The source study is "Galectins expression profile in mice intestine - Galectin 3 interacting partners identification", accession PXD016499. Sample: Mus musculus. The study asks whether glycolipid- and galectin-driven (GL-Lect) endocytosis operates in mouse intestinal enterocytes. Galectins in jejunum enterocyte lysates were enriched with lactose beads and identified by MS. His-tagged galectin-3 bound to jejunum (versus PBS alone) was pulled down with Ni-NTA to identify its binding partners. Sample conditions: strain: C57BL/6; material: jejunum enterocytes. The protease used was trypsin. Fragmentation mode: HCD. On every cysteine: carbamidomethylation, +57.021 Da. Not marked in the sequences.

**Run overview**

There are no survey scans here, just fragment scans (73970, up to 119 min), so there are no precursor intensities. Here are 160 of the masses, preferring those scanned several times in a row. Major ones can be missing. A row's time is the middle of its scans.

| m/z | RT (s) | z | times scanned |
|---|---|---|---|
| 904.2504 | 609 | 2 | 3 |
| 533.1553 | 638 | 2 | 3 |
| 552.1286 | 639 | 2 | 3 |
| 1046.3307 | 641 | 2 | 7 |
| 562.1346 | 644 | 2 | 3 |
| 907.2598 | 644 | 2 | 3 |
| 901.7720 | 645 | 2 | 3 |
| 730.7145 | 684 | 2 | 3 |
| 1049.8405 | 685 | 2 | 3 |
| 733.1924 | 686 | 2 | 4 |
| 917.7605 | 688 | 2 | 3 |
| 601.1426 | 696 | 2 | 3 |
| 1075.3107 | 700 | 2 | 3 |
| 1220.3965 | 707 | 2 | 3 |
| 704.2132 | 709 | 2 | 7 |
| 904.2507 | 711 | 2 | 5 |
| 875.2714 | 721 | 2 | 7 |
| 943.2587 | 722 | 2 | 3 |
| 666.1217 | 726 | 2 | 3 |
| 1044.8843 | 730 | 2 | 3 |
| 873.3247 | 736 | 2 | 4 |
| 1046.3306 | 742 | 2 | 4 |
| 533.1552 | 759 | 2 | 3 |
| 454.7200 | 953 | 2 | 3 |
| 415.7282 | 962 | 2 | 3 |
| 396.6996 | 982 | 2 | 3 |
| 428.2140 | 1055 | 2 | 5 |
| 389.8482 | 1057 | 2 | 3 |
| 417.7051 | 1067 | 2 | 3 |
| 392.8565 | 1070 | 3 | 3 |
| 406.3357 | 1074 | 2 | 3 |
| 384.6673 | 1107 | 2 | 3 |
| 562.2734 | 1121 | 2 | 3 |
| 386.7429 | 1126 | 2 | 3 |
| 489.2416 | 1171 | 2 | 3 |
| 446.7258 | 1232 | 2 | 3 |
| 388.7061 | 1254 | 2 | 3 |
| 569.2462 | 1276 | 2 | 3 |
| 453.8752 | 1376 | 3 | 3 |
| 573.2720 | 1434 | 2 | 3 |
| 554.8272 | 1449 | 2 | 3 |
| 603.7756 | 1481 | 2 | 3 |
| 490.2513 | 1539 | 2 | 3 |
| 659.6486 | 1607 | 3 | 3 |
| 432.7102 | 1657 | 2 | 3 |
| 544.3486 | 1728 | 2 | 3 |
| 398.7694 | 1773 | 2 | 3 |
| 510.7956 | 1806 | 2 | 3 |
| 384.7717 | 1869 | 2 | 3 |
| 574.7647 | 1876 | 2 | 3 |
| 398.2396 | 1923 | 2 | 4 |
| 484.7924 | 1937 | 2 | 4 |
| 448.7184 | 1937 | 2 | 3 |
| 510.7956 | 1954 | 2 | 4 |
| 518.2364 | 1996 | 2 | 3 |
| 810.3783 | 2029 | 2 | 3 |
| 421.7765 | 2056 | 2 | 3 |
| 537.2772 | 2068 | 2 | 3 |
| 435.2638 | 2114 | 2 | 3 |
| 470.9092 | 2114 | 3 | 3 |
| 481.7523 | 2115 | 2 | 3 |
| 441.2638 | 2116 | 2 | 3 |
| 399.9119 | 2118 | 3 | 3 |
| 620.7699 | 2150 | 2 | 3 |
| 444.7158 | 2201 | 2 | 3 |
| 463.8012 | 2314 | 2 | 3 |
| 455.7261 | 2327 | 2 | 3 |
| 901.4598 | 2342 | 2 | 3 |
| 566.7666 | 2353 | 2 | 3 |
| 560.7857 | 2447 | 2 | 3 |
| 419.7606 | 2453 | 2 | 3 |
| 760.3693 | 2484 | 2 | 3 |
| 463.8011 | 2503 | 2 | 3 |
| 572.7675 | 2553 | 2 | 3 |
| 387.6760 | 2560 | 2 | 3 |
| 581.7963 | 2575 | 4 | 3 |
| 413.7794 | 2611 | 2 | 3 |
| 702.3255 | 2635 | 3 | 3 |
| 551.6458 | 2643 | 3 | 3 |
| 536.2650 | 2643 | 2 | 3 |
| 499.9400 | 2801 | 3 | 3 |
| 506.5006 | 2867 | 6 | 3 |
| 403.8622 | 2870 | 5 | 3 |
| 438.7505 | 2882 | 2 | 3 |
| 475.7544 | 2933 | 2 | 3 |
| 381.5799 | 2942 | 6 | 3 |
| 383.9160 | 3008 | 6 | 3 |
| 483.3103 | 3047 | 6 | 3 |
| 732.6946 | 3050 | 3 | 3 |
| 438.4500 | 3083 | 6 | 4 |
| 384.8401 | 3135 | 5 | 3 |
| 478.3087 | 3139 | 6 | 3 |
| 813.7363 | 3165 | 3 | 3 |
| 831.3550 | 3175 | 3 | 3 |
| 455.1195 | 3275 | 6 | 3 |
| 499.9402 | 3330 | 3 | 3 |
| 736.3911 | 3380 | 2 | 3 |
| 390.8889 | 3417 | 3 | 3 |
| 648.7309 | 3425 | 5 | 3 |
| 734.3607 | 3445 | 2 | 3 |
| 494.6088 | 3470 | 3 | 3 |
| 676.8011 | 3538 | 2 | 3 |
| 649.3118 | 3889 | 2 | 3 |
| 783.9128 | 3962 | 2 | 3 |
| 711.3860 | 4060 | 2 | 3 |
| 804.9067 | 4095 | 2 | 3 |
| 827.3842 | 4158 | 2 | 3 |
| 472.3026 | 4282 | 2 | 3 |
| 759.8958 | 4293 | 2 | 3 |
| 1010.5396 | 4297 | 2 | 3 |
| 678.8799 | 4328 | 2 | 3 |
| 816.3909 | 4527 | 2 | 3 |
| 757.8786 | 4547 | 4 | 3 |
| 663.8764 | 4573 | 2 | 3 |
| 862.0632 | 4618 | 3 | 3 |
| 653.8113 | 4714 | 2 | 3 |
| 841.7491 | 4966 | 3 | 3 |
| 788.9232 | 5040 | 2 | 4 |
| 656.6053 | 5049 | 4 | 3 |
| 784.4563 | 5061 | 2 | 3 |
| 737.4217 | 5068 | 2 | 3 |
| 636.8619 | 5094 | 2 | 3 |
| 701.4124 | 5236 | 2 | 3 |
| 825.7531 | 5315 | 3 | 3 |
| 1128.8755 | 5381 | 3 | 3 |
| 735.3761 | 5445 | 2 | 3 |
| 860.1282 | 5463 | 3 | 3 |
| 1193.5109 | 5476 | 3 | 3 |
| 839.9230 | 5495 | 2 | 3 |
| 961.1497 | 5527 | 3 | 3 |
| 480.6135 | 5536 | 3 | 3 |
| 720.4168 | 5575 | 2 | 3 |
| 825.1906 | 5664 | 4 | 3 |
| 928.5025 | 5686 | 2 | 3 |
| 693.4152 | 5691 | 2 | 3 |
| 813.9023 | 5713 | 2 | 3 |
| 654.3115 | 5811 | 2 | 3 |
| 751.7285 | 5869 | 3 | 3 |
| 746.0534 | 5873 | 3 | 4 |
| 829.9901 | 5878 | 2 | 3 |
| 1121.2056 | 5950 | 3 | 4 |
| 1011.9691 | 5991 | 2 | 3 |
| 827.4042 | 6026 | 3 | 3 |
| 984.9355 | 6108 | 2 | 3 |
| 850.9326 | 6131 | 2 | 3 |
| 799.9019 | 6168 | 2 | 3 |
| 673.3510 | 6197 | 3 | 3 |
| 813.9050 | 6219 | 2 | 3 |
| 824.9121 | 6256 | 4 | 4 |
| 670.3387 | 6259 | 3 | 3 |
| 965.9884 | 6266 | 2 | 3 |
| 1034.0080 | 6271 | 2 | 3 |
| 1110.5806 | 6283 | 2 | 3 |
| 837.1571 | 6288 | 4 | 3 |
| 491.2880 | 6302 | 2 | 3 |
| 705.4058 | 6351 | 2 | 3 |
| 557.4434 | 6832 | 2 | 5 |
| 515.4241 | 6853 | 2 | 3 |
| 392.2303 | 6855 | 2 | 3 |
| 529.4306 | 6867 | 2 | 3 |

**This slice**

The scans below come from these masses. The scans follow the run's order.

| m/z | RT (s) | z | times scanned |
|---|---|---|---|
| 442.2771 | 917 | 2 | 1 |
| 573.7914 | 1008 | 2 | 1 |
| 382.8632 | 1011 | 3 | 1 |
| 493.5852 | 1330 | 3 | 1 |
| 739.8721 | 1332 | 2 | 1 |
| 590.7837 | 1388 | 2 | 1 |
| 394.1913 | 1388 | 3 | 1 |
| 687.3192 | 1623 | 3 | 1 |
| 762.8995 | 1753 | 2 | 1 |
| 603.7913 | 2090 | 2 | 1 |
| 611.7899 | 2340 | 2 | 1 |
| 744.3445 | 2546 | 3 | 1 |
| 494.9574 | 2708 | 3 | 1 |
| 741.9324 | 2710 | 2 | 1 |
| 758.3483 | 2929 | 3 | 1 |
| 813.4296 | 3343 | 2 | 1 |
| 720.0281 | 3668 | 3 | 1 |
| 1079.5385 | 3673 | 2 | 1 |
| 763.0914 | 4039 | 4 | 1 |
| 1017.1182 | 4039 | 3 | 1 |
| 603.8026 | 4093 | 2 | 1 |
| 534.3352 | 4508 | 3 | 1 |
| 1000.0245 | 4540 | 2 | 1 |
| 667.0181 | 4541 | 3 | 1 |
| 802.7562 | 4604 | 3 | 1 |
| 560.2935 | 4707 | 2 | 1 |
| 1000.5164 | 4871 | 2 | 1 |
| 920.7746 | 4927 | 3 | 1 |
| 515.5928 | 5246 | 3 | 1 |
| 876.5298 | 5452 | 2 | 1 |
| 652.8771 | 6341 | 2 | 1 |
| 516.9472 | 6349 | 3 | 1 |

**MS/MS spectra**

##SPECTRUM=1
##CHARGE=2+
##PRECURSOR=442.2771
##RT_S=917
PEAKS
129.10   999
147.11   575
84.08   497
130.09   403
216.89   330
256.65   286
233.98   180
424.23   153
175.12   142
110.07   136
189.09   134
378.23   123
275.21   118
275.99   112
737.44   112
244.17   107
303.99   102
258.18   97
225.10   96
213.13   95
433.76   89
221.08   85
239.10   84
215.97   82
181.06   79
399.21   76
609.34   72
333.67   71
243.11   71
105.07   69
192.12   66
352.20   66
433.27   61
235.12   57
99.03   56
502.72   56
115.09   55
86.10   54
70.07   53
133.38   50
First choice: NQRPIKK
Confidence in the match: low, 45%
Explained peaks:
- immonium P, 70.07
- immonium K-NH3, 84.08
- immonium L/I, 86.10
- y1-H2O, 129.10
- y1-NH3, 130.09
- y1, 147.11
- b2-H2O, 225.10
- b2, 243.11
- y2-NH3, 258.18
- y2, 275.21
- b3, 399.21
- precursor-H2O^2, 433.27
- precursor-NH3^2, 433.76
- b5, 609.34
- b6, 737.44

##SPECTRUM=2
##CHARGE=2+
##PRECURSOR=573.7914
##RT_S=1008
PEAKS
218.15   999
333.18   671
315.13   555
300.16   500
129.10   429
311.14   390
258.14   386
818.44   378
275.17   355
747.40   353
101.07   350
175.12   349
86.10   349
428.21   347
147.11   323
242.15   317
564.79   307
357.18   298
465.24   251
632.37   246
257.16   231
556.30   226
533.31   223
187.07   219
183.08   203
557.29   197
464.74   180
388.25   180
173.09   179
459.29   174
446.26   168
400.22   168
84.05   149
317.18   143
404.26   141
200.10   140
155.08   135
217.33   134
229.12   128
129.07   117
First choice: EAQADVETKR
Confidence in the match: high, 99%
Explained peaks:
- immonium E-H2O, 84.05
- immonium Q, 101.07
- a2, 173.09
- y1, 175.12
- b2-H2O, 183.08
- b3-H2O, 311.14
- internal QAD, 315.13
- y3, 404.26
- y8-H2O^2, 464.74
- y8-NH3^2, 465.24
- y4, 533.31
- precursor-H2O^2, 564.79
- y5, 632.37
- y6, 747.40
- y7, 818.44

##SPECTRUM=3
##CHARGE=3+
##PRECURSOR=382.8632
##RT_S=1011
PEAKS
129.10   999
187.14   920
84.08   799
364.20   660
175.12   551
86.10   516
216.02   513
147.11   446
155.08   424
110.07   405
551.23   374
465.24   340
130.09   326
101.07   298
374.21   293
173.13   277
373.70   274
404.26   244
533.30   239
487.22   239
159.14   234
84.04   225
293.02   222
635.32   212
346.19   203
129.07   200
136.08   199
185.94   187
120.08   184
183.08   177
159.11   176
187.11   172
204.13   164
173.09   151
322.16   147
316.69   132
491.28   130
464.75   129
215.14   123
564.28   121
The same neutral mass as scan 2, in a different charge state and at about the same time. The peaks in common include that scan's y1, y3 and y4.
First choice: EAQADVETKR
Confidence in the match: high, 99%
Explained peaks:
- immonium E-H2O, 84.04
- immonium K-NH3, 84.08
- immonium Q, 101.07
- a2, 173.09
- y1, 175.12
- b2-H2O, 183.08
- y5^2, 316.69
- y6^2, 374.21
- y3, 404.26
- y8-H2O^2, 464.75
- y8-NH3^2, 465.24
- y4, 533.30

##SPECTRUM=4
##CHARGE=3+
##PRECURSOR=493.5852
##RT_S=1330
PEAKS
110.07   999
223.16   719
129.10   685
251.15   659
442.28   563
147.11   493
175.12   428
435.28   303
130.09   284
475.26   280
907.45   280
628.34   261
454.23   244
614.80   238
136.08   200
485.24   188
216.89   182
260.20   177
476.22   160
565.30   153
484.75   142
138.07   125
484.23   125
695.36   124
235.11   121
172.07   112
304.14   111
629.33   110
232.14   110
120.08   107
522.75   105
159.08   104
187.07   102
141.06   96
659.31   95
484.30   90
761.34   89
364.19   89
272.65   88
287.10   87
First choice: HLPSHPDKGFTDK
Confidence in the match: high, 99%
Explained peaks:
- immonium H, 110.07
- immonium F, 120.08
- y1-H2O, 129.10
- y1-NH3, 130.09
- y1, 147.11
- a2, 223.16
- b2, 251.15
- y8^2, 454.23
- b9^2, 485.24
- y9^2, 522.75
- y11^2, 614.80
- y6, 695.36
- y8, 907.45

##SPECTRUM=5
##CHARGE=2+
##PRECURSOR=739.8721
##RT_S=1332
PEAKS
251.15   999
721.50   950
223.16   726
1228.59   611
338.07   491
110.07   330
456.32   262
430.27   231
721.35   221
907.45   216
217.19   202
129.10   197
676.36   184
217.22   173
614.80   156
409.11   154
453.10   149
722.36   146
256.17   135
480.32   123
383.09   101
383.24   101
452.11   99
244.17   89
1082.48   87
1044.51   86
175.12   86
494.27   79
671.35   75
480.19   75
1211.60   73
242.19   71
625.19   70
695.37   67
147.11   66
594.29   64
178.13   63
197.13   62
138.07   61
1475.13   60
The same neutral mass as scan 4, at another charge and at about the same time. Shared peaks include that scan's b2, y1, y6, y8 and y11^2.
First choice: HLPSHPDKGFTDK
Confidence in the match: high, 99%
Explained peaks:
- immonium H, 110.07
- y1-H2O, 129.10
- y1, 147.11
- a2, 223.16
- b2, 251.15
- y11^2, 614.80
- y12^2, 671.35
- y6, 695.37
- y8, 907.45
- y9, 1044.51
- y11, 1228.59

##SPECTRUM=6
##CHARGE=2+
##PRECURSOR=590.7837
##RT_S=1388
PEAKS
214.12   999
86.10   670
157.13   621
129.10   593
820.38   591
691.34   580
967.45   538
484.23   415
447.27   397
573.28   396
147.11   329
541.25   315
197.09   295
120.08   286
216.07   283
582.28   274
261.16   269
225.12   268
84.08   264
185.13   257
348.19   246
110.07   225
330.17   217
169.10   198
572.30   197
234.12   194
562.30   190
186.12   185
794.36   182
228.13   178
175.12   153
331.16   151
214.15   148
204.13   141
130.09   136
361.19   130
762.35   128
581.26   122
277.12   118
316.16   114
First choice: VNFEEDSRGK
Confidence in the match: high, 99%
Explained peaks:
- immonium K-NH3, 84.08
- immonium F, 120.08
- y1-H2O, 129.10
- y1-NH3, 130.09
- y1, 147.11
- a2, 186.12
- b2-NH3, 197.09
- y2, 204.13
- b2, 214.12
- internal FE, 277.12
- b3, 361.19
- y4, 447.27
- y8^2, 484.23
- y9^2, 541.25
- y5, 562.30
- y6, 691.34
- y7, 820.38
- y8, 967.45

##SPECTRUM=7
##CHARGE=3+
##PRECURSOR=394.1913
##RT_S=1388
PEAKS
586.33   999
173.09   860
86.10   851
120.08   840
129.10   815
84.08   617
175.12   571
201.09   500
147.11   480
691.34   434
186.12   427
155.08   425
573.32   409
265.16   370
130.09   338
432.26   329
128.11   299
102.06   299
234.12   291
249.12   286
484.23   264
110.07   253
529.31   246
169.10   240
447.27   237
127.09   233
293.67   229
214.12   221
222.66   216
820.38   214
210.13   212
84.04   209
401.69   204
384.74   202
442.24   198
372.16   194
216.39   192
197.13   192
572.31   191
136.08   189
Same neutral mass as scan 6, in a different charge state and at about the same time. Shared peaks include that scan's b2, y1, y4, y6, y7 and y8^2.
First choice: VNFEEDSRGK
Confidence in the match: high, 99%
Explained peaks:
- immonium E-H2O, 84.04
- immonium K-NH3, 84.08
- immonium E, 102.06
- immonium F, 120.08
- y1-H2O, 129.10
- y1-NH3, 130.09
- y1, 147.11
- a2, 186.12
- b2, 214.12
- y7-H2O^2, 401.69
- y4, 447.27
- y8^2, 484.23
- y6, 691.34
- y7, 820.38

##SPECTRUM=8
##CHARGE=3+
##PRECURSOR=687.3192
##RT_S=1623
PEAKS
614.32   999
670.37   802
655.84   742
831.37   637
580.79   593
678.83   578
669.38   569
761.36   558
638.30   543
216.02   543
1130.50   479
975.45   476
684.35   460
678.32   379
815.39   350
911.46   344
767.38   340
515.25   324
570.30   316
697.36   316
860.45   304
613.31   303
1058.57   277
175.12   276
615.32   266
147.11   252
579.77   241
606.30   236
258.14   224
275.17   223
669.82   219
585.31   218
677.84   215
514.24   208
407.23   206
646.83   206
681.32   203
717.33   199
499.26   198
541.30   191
First choice: AFTHGVAMSGGGGVNM(+15.99)ASHQK
Confidence in the match: high, 99%
Explained peaks:
- y1, 147.11
- y2-NH3, 258.14
- y2, 275.17
- y4, 499.26
- b5, 514.24
- y5, 570.30
- y12^2, 579.77
- b6, 613.31
- precursor-H2O^3, 681.32
- b7, 684.35
- y6, 717.33
- y7-CH4SO, 767.38
- b8, 815.39
- y7, 831.37
- b13, 1130.50

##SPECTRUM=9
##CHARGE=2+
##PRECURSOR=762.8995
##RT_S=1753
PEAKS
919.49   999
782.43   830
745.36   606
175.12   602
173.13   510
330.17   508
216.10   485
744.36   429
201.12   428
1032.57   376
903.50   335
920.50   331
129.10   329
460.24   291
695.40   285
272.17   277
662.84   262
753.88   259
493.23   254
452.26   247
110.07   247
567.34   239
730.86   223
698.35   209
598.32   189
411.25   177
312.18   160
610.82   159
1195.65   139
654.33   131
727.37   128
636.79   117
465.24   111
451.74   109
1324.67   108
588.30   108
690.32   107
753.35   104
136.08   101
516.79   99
First choice: TVEYLHSQGVVHR
Confidence in the match: high, 99%
Explained peaks:
- immonium H, 110.07
- immonium Y, 136.08
- a2, 173.13
- y1, 175.12
- b2, 201.12
- y2, 312.18
- b3, 330.17
- y3, 411.25
- y8-NH3^2, 451.74
- y8^2, 460.24
- a4, 465.24
- b4, 493.23
- y9^2, 516.79
- y5, 567.34
- b5-H2O, 588.30
- y10^2, 598.32
- y11-NH3^2, 654.33
- y11^2, 662.84
- y6, 695.40
- y7, 782.43
- y8, 919.49
- y9, 1032.57
- y11, 1324.67

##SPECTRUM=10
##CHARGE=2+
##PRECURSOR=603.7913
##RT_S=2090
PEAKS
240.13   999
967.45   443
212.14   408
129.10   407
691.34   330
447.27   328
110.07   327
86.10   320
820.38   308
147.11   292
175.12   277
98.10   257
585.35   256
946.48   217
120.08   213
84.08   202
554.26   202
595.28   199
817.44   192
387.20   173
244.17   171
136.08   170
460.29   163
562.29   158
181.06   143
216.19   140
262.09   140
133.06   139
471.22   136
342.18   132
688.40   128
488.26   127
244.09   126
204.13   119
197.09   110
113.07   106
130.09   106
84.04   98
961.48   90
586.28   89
Against scan 6, this peptide measures about 26.02 Da heavier. Shared peaks include that scan's y1, y2, y4, y5, y6, y7 and y8. Moved by the same mass: scan 6's b2 to 240.13, b3 to 387.20.
First choice: (+26.02)-VNFEEDSRGK
Confidence in the match: medium, 65%
Explained peaks:
- immonium E-H2O, 84.04
- immonium K-NH3, 84.08
- a1, 98.10
- immonium F, 120.08
- y1-H2O, 129.10
- y1-NH3, 130.09
- y1, 147.11
- y2, 204.13
- a2, 212.14
- b2, 240.13
- b3, 387.20
- y4, 447.27
- y5, 562.29
- precursor-NH3^2, 595.28
- y6, 691.34
- y7, 820.38
- y8, 967.45

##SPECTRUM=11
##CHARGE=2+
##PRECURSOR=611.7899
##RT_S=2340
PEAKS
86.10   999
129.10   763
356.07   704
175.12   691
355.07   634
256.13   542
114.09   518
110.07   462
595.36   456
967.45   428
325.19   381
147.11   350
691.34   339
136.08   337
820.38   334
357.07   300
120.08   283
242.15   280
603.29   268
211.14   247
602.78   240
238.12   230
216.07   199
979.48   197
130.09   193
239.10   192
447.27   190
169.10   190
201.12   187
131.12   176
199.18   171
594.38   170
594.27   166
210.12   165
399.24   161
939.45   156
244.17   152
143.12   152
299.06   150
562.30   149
Against scan 6, this peptide measures about 42.01 Da heavier. Shared peaks include scan 6's y1, y4, y5, y6, y7 and y8. Shifted by that mass: scan 6's b2 to 256.13.
First choice: (+42.01)-VNFEEDSRGK
Confidence in the match: medium, 75%
Explained peaks:
- a1, 114.09
- immonium F, 120.08
- y1-H2O, 129.10
- y1-NH3, 130.09
- y1, 147.11
- b2-H2O, 238.12
- b2, 256.13
- y4, 447.27
- y5, 562.30
- precursor-H2O^2, 602.78
- precursor-H2O^2 M+1, 603.29
- y6, 691.34
- y7, 820.38
- y8, 967.45

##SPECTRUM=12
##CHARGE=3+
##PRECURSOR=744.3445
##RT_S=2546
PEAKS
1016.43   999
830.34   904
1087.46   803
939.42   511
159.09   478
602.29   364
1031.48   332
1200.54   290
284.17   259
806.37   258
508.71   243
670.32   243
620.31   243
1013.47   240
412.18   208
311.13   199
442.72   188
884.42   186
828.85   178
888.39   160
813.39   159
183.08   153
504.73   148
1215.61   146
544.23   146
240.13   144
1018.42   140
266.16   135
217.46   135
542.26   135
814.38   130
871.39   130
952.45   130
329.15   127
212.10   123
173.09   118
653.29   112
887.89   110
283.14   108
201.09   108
First choice: EAQKYPNAELAWCQEEHK
Confidence in the match: high, 99%
Explained peaks:
- immonium W, 159.09
- a2, 173.09
- b2-H2O, 183.08
- b2, 201.09
- internal PN, 212.10
- y2-H2O, 266.16
- internal PNA, 283.14
- y2, 284.17
- b3-H2O, 311.13
- b3, 329.15
- internal PNAE, 412.18
- b8-H2O^2, 442.72
- y7^2, 508.71
- y4, 542.26
- y8^2, 544.23
- b5-H2O, 602.29
- b5, 620.31
- y5-NH3, 653.29
- y5, 670.32
- y13^2, 806.37
- b7-H2O, 813.39
- b7-NH3, 814.38
- y6, 830.34
- b8-H2O, 884.42
- y14^2, 887.89
- y14^2 M+1, 888.39
- b9-H2O, 1013.47
- y7, 1016.43
- b9, 1031.48
- y8, 1087.46
- y9, 1200.54
- b11, 1215.61

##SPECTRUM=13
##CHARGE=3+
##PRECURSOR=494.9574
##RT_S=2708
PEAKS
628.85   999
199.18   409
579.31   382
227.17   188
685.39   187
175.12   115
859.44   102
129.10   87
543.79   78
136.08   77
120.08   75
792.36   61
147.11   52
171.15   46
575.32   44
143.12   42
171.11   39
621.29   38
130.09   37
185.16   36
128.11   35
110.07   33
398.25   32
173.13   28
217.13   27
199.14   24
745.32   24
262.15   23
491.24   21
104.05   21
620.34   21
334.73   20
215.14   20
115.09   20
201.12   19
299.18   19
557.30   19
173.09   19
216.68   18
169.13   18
First choice: LLVAARPTAVNMAR
Confidence in the match: high, 99%
Explained peaks:
- immonium M, 104.05
- internal VA-CO, 143.12
- internal VA, 171.11
- internal TA, 173.09
- y1, 175.12
- a2, 199.18
- b2, 227.17
- internal AAR, 299.18
- internal VAAR, 398.25
- y4, 491.24
- y10^2, 543.79
- y11^2, 579.31
- y12-NH3^2, 620.34
- y12^2, 628.85
- y13^2, 685.39
- y8, 859.44

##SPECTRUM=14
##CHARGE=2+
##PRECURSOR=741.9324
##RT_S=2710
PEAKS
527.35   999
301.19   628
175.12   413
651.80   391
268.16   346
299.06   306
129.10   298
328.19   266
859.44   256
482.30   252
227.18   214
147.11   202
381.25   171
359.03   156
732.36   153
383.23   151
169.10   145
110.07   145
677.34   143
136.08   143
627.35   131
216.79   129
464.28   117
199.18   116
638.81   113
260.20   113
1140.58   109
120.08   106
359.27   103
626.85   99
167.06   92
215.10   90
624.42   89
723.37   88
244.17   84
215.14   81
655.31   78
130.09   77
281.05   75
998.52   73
Same neutral mass as scan 13, at another charge and at about the same time. The peaks in common include that scan's b2, y1 and y8.
First choice: LLVAARPTAVNMAR
Confidence in the match: low, 60%
Explained peaks:
- y1, 175.12
- a2, 199.18
- b2, 227.18
- b6, 624.42
- y8, 859.44
- y9-NH3, 998.52
- y11-NH3, 1140.58

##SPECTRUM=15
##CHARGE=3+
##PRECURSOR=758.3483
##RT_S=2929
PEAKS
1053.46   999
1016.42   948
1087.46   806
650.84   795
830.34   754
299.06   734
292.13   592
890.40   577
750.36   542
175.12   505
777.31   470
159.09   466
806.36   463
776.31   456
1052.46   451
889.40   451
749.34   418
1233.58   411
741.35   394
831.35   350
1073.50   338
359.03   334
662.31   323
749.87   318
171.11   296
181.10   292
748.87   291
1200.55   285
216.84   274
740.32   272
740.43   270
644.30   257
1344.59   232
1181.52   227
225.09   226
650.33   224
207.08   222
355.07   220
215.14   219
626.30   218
First choice: (+42.01)-EAQKYPNAELAWCQEEHK
Confidence in the match: very low, 35%
Explained peaks:
- immonium W, 159.09
- b2-H2O, 225.09
- b5-H2O, 644.30
- b5, 662.31
- b6-H2O, 741.35
- y13^2, 806.36
- y6, 830.34
- y7, 1016.42
- b9, 1073.50
- y8, 1087.46
- y9, 1200.55

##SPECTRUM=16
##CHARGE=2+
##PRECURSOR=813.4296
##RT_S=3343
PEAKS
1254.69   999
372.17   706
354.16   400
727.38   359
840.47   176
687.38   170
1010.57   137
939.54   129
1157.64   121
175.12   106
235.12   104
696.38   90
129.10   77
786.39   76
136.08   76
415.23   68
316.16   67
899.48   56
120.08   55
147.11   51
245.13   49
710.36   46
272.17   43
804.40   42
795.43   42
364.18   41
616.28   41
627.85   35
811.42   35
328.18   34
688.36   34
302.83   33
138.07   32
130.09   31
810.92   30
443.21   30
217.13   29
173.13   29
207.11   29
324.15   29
First choice: SFHPFAVLPAQQQR
Confidence in the match: high, 99%
Explained peaks:
- immonium F, 120.08
- y1, 175.12
- a2, 207.11
- internal PF-CO, 217.13
- internal HP, 235.12
- internal PF, 245.13
- internal PFA, 316.16
- b3-H2O, 354.16
- b3, 372.17
- internal PFAV, 415.23
- b5, 616.28
- y11^2, 627.85
- y12^2, 696.38
- y6-NH3, 710.36
- y6, 727.38
- b7, 786.39
- y7, 840.47
- b8, 899.48
- y8, 939.54
- y9, 1010.57
- y10, 1157.64
- y11, 1254.69

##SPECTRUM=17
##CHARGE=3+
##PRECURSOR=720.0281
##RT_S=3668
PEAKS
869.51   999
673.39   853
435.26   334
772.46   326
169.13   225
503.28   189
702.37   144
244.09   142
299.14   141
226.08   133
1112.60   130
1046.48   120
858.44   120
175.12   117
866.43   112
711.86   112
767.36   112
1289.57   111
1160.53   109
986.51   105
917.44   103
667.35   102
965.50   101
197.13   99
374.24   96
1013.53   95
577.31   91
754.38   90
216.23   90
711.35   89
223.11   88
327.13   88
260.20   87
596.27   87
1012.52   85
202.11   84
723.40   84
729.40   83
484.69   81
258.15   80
First choice: VKEFYSYENEPVGIENLK
Confidence in the match: high, 99%
Explained peaks:
- internal PV-CO, 169.13
- internal PV, 197.13
- internal EN-H2O, 226.08
- internal EN, 244.09
- internal KE, 258.15
- y2, 260.20
- y3, 374.24
- y8^2, 435.26
- y4, 503.28
- b5, 667.35
- y6, 673.39
- b6, 754.38
- y7, 772.46
- y8, 869.51
- b7, 917.44
- b8, 1046.48
- y10, 1112.60
- b9, 1160.53
- b10, 1289.57

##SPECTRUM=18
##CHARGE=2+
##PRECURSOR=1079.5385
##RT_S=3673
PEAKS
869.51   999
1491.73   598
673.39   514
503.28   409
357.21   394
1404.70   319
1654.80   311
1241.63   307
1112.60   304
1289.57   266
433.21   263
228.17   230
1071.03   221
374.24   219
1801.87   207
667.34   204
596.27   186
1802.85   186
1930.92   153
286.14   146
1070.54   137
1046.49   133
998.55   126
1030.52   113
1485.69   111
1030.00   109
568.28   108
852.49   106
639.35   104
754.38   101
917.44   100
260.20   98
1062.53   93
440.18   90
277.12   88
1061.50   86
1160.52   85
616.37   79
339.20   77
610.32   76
The same neutral mass as scan 17, in a different charge state and at about the same time. Shared peaks include that scan's b9, b10, y2, y3, y4, y6, y8 and y10.
First choice: VKEFYSYENEPVGIENLK
Confidence in the match: high, 99%
Explained peaks:
- b2, 228.17
- y2, 260.20
- internal EF, 277.12
- b3-H2O, 339.20
- b3, 357.21
- y3, 374.24
- internal EFY, 440.18
- y4, 503.28
- internal KEFY, 568.28
- internal PVGIEN, 610.32
- y5, 616.37
- a5, 639.35
- b5, 667.34
- y6, 673.39
- b6, 754.38
- y8-NH3, 852.49
- y8, 869.51
- b7, 917.44
- y9, 998.55
- y17^2, 1030.00
- b8, 1046.49
- precursor-H2O^2, 1070.54
- precursor-NH3^2, 1071.03
- y10, 1112.60
- b9, 1160.52
- y11, 1241.63
- b10, 1289.57
- y12, 1404.70
- b12, 1485.69
- y13, 1491.73
- y14, 1654.80
- y15, 1801.87
- y16, 1930.92

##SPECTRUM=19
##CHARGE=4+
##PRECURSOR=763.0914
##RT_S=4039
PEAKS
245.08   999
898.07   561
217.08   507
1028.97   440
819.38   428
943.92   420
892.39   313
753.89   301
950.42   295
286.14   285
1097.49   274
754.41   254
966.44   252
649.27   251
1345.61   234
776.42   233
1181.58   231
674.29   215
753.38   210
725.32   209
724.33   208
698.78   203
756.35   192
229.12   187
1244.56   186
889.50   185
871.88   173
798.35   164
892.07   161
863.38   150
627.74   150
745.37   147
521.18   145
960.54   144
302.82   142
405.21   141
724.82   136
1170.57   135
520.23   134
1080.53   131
First choice: DEIPGDNNHNLYGHQTFFMGIEDNSGK
Confidence in the match: fairly high, 90%
Explained peaks:
- a2, 217.08
- b2, 245.08
- y4, 405.21
- y5, 520.23
- y8, 819.38
- y24^3, 898.07
- y9, 950.42
- y10, 1097.49
- y11, 1244.56
- y12, 1345.61

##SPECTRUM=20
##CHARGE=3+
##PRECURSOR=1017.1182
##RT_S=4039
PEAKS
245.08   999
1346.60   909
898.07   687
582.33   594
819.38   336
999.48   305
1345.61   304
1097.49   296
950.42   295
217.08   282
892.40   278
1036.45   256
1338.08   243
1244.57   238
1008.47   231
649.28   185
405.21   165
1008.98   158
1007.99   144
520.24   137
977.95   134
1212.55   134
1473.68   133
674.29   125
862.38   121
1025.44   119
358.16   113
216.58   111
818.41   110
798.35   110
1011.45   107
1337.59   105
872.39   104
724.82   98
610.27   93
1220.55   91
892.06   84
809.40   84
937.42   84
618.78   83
The same neutral mass as scan 19, at another charge and at about the same time. The peaks in common include that scan's y4, y5, y8, y9, y10, y11, y12 and y24^3.
First choice: DEIPGDNNHNLYGHQTFFMGIEDNSGK
Confidence in the match: fairly high, 90%
Explained peaks:
- a2, 217.08
- b2, 245.08
- b3, 358.16
- y4, 405.21
- y5, 520.24
- b11^2, 610.27
- y6, 649.28
- y8, 819.38
- y24^3, 898.07
- y9, 950.42
- precursor-NH3^3, 1011.45
- y10, 1097.49
- y11, 1244.57
- y24-H2O^2, 1337.59
- y24-NH3^2, 1338.08
- y12, 1345.61
- y24^2, 1346.60
- y13, 1473.68

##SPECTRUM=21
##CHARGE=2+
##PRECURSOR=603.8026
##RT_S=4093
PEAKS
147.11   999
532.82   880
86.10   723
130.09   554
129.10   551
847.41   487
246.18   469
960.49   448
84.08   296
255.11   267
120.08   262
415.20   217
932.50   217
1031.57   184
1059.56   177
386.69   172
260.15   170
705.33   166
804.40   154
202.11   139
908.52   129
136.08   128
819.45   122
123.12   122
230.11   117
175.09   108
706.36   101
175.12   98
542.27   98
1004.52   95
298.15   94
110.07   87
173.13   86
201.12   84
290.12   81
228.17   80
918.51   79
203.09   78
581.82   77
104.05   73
First choice: MASLVYYGFR
Confidence in the match: high, 99%
Explained peaks:
- immonium L/I, 86.10
- immonium M, 104.05
- immonium F, 120.08
- immonium Y, 136.08
- a2, 175.09
- y1, 175.12
- b2, 203.09
- b3, 290.12
- y4, 542.27
- y5, 705.33
- y6, 804.40
- y8, 1004.52

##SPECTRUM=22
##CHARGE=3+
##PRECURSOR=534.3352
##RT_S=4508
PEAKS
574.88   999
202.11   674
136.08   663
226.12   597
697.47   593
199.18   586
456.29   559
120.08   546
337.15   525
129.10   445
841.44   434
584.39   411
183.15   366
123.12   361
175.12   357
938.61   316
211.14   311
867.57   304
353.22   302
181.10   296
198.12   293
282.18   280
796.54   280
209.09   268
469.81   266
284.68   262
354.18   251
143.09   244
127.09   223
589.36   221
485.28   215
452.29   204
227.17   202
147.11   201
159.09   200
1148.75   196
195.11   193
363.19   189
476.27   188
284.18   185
First choice: (+26.02)-QAQVPLAAVIKPLAR
Confidence in the match: medium, 75%
Explained peaks:
- a1, 127.09
- y1, 175.12
- internal PL-CO, 183.15
- a2, 198.12
- b2-NH3, 209.09
- internal PL, 211.14
- b2, 226.12
- internal PLA, 282.18
- y5-NH3^2, 284.18
- b3-NH3, 337.15
- internal PLAA, 353.22
- b3, 354.18
- internal PLAAV, 452.29
- y4, 456.29
- y9^2, 469.81
- y11^2, 574.88
- y5, 584.39
- y6, 697.47
- y7, 796.54
- y8, 867.57
- y9, 938.61
- y11, 1148.75

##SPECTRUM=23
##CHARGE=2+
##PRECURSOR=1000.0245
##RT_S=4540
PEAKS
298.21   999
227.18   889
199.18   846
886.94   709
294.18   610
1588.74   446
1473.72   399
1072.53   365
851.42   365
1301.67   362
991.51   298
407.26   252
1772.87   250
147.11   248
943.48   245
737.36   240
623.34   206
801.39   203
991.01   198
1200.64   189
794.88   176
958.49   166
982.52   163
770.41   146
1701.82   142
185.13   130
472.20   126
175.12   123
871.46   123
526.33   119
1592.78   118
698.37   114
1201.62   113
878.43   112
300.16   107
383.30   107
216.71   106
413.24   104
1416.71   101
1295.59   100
First choice: IIALDGDTKNSTFSELFK
Confidence in the match: high, 99%
Explained peaks:
- y1, 147.11
- internal IA, 185.13
- a2, 199.18
- b2, 227.18
- y2, 294.18
- b3, 298.21
- internal ALD, 300.16
- y3, 407.26
- internal IALD, 413.24
- b5, 526.33
- y5, 623.34
- b7, 698.37
- y13^2, 737.36
- y6, 770.41
- y14^2, 794.88
- y15^2, 851.42
- y7, 871.46
- y16-NH3^2, 878.43
- y16^2, 886.94
- y17^2, 943.48
- y8, 958.49
- precursor-H2O^2, 991.01
- precursor-NH3^2, 991.51
- y9, 1072.53
- y10, 1200.64
- y11, 1301.67
- y12, 1416.71
- y13, 1473.72
- y14, 1588.74
- b15, 1592.78
- y15, 1701.82
- y16, 1772.87

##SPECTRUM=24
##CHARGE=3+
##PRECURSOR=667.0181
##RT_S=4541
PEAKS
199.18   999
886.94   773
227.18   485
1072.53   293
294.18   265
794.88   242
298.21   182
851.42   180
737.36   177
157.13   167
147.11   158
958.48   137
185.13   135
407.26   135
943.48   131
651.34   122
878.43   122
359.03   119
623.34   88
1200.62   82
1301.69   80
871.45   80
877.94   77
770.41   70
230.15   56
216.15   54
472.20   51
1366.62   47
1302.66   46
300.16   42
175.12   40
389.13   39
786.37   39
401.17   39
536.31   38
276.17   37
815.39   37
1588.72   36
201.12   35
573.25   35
Same neutral mass as scan 23, at another charge and at about the same time. Recurring here: scan 23's y8, y9, y10, y13^2, y14^2, y15^2, y16^2 and y17^2.
First choice: IIALDGDTKNSTFSELFK
Confidence in the match: high, 99%
Explained peaks:
- y1, 147.11
- internal IA-CO, 157.13
- internal IA, 185.13
- a2, 199.18
- b2, 227.18
- internal TK, 230.15
- y2-H2O, 276.17
- y2, 294.18
- b3, 298.21
- internal ALD, 300.16
- internal DGDT, 389.13
- internal LDGD, 401.17
- y3, 407.26
- y4, 536.31
- y5, 623.34
- y11^2, 651.34
- y13^2, 737.36
- y6, 770.41
- y14-NH3^2, 786.37
- y14^2, 794.88
- y15^2, 851.42
- y7, 871.45
- y16-H2O^2, 877.94
- y16-NH3^2, 878.43
- y16^2, 886.94
- y17^2, 943.48
- y8, 958.48
- y9, 1072.53
- y10, 1200.62

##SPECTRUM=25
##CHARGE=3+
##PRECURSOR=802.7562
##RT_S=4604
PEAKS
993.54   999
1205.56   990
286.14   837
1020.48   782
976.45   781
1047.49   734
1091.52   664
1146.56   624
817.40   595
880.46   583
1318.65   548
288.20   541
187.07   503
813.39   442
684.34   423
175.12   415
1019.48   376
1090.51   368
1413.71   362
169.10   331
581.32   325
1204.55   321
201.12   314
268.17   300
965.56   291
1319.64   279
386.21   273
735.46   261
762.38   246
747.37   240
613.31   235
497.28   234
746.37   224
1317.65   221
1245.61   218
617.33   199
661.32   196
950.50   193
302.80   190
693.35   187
First choice: VVQRDPGQLPAVVAYEAFYQR
Confidence in the match: high, 99%
Explained peaks:
- y1, 175.12
- internal PAV, 268.17
- b9^2, 497.28
- b11^2, 581.32
- y4, 613.31
- y5, 684.34
- y6, 813.39
- b8, 880.46
- y7, 976.45
- b9, 993.54
- y8, 1047.49
- y9, 1146.56
- y10, 1245.61
- y12, 1413.71

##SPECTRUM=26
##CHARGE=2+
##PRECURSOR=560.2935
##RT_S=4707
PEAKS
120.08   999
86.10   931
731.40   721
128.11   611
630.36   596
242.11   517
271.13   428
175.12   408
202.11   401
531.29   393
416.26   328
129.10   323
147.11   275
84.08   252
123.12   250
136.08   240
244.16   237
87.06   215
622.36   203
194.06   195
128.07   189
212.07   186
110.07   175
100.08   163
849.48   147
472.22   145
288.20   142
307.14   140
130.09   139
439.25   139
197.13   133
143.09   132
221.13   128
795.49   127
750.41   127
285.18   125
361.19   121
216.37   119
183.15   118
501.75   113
First choice: (+27.99)-VNFTVDQIR
Confidence in the match: fairly high, 90%
Explained peaks:
- immonium L/I, 86.10
- immonium N, 87.06
- a1, 100.08
- immonium F, 120.08
- b1, 128.07
- y1, 175.12
- b2, 242.11
- y2, 288.20
- a3, 361.19
- y3, 416.26
- b4-H2O, 472.22
- y4, 531.29
- y5, 630.36
- y6, 731.40

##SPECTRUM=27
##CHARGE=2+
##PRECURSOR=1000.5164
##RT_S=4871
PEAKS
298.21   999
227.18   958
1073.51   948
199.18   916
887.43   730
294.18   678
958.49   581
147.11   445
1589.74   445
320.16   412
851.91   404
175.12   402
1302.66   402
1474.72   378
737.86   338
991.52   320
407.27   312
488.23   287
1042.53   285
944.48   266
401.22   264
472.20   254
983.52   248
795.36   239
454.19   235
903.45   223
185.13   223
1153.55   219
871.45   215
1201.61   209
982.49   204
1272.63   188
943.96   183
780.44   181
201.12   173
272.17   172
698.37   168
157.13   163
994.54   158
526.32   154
Relative to scan 23, the neutral mass is about 0.98 Da heavier. The peaks in common include scan 23's b3, b5, b7, y1, y2, y3, y7 and y8. Moved by the same mass, divided by the ion's charge: scan 23's y9 to 1073.51, y10 to 1201.61, y11 to 1302.66, y13 to 1474.72, y13^2 to 737.86.
First choice: IIALDGDTKN(+0.98)STFSELFK
Confidence in the match: high, 99%
Explained peaks:
- y1, 147.11
- internal IA-CO, 157.13
- internal IA, 185.13
- a2, 199.18
- b2, 227.18
- y2, 294.18
- b3, 298.21
- y3, 407.27
- b5, 526.32
- b7, 698.37
- y13^2, 737.86
- y14^2, 795.36
- y15^2, 851.91
- y7, 871.45
- y16^2, 887.43
- y17^2, 943.96
- y8, 958.49
- precursor-H2O^2, 991.52
- b10, 1042.53
- y9, 1073.51
- y10, 1201.61
- y11, 1302.66
- y13, 1474.72
- y14, 1589.74

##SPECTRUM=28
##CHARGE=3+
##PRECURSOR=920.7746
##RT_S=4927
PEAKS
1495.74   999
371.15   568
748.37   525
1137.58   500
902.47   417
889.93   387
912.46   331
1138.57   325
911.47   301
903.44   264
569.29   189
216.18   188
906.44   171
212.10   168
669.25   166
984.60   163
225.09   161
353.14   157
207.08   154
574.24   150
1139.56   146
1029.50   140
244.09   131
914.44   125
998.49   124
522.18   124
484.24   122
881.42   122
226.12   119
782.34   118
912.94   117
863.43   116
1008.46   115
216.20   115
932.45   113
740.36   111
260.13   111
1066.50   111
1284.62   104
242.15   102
First choice: (+42.01)-EAQIFDYNEIPNFPQSTVQGHAGR
Confidence in the match: very low, 35%
Explained peaks:
- internal PN, 212.10
- b2-H2O, 225.09
- internal PQ, 226.12
- internal QI, 242.15
- internal NE, 244.09
- b3-H2O, 353.14
- b3, 371.15
- b4, 484.24
- internal DYNE, 522.18
- y11^2, 569.29
- y14^2, 748.37
- y9, 912.46
- y11, 1137.58
- y12, 1284.62
- y14, 1495.74

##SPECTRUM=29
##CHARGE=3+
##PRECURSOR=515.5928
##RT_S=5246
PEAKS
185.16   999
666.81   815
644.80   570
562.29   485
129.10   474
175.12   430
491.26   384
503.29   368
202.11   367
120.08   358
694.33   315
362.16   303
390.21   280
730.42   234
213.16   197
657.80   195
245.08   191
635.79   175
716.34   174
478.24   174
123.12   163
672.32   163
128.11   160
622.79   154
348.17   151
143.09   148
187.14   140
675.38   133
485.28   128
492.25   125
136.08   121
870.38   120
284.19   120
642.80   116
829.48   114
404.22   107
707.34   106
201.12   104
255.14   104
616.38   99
First choice: LVTLEEFLASTQR + a calcium ion in place of two protons (+37.947 Da) (site open)
Confidence in the match: fairly high, 90%
Explained peaks:
- immonium F, 120.08
- y1, 175.12
- a2, 185.16
- internal VT, 201.12
- b2, 213.16
- y3, 404.22
- y4, 491.26
- y5, 562.29
- y11-H2O^2, 657.80
- y11^2, 666.81
- y6, 675.38
- y12-H2O^2, 707.34
- y12^2, 716.34
- b7, 870.38

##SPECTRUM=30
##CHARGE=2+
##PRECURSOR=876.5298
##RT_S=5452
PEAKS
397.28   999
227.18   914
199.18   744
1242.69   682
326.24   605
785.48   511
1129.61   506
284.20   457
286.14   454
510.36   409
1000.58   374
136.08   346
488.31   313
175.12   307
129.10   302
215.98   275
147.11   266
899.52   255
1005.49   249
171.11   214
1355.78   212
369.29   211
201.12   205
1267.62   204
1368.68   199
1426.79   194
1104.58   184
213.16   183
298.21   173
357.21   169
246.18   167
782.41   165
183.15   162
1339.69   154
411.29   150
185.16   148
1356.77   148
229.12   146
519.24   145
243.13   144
First choice: IIVAILETNPSILEVK
Confidence in the match: high, 99%
Explained peaks:
- y1-H2O, 129.10
- y1, 147.11
- internal VA, 171.11
- internal IV-CO, 185.16
- a2, 199.18
- internal SI, 201.12
- internal IV, 213.16
- b2, 227.18
- internal EV, 229.12
- internal LE, 243.13
- y2, 246.18
- internal IVA, 284.20
- internal AIL, 298.21
- b3, 326.24
- y3-H2O, 357.21
- a4, 369.29
- b4, 397.28
- y4, 488.31
- b5, 510.36
- y7, 785.48
- y8, 899.52
- y9, 1000.58
- y10, 1129.61
- y11, 1242.69
- y12, 1355.78
Probably mixed in: VGEVTYVELLMDAEGK (2+, m/z 876.94): b3 286.14, y5 519.24, y9 1005.49, y11 1267.62

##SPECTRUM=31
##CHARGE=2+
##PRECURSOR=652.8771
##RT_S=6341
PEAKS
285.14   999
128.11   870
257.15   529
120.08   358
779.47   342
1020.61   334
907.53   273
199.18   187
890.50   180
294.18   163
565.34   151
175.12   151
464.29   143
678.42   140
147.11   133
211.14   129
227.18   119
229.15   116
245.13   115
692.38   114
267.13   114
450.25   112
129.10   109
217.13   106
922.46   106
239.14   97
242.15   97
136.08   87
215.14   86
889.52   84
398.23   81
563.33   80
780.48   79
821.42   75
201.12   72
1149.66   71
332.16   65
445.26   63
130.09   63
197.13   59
First choice: (+42.01)-IEIQTLTGLFK
Confidence in the match: medium, 80%
Explained peaks:
- immonium F, 120.08
- a1, 128.11
- y1-H2O, 129.10
- y1-NH3, 130.09
- y1, 147.11
- internal TL-H2O, 197.13
- internal TL, 215.14
- internal IQ, 242.15
- a2, 257.15
- b2-H2O, 267.13
- b2, 285.14
- y2, 294.18
- b3, 398.23
- y8-H2O^2, 445.26
- y4, 464.29
- y5, 565.34
- y6, 678.42
- y7, 779.47
- y8-H2O, 889.52
- y8-NH3, 890.50
- y8, 907.53
- y9, 1020.61
- y10, 1149.66

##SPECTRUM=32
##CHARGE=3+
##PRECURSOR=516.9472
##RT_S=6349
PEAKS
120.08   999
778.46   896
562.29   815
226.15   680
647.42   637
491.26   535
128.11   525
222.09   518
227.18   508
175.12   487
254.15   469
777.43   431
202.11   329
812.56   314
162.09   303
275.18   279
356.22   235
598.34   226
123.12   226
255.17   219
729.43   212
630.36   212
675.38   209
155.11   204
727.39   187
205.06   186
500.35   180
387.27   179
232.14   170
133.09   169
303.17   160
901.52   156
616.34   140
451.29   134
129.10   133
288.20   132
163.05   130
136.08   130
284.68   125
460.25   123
Relative to scan 29, the neutral mass is about 4.06 Da heavier. The peaks in common include scan 29's y1, y4, y5 and y6.
First choice: (+42.01)-LVTLEEFLASTQR
Confidence in the match: fairly high, 85%
Explained peaks:
- immonium F, 120.08
- a1, 128.11
- y1, 175.12
- a2, 227.18
- b2, 255.17
- b3, 356.22
- b4-H2O, 451.29
- y4, 491.26
- y5, 562.29
- b5, 598.34
- y6, 675.38
- b6, 727.39

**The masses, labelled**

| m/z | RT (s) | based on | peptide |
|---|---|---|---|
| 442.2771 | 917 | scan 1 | NQRPIKK (only a guess) |
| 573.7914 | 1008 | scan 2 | EAQADVETKR |
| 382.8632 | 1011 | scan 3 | EAQADVETKR |
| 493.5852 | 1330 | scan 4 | HLPSHPDKGFTDK |
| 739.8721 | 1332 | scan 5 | HLPSHPDKGFTDK |
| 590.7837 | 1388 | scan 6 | VNFEEDSRGK |
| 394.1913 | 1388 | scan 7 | VNFEEDSRGK |
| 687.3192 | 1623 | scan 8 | AFTHGVAMSGGGGVNM(+15.99)ASHQK |
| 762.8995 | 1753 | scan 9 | TVEYLHSQGVVHR |
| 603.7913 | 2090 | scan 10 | (+26.02)-VNFEEDSRGK (uncertain) |
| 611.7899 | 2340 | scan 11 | (+42.01)-VNFEEDSRGK (uncertain) |
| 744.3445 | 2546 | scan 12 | EAQKYPNAELAWCQEEHK |
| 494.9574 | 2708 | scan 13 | LLVAARPTAVNMAR |
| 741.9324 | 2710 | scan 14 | LLVAARPTAVNMAR (uncertain) |
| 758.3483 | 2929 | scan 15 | (+42.01)-EAQKYPNAELAWCQEEHK (only a guess) |
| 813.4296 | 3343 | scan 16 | SFHPFAVLPAQQQR |
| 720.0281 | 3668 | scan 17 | VKEFYSYENEPVGIENLK |
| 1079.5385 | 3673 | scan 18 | VKEFYSYENEPVGIENLK |
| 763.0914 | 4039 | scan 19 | DEIPGDNNHNLYGHQTFFMGIEDNSGK |
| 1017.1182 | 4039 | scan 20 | DEIPGDNNHNLYGHQTFFMGIEDNSGK |
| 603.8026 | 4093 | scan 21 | MASLVYYGFR |
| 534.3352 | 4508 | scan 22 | (+26.02)-QAQVPLAAVIKPLAR (uncertain) |
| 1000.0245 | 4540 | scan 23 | IIALDGDTKNSTFSELFK |
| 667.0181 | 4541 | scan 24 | IIALDGDTKNSTFSELFK |
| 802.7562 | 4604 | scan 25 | VVQRDPGQLPAVVAYEAFYQR |
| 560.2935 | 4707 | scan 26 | (+27.99)-VNFTVDQIR |
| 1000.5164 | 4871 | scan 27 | IIALDGDTKN(+0.98)STFSELFK |
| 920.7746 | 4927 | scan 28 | (+42.01)-EAQIFDYNEIPNFPQSTVQGHAGR (only a guess) |
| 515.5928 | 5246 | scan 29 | LVTLEEFLASTQR plus a calcium ion in place of two protons (+37.947 Da), site not determined |
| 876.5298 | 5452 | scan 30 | IIVAILETNPSILEVK |
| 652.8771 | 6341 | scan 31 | (+42.01)-IEIQTLTGLFK (uncertain) |
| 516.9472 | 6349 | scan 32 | (+42.01)-LVTLEEFLASTQR |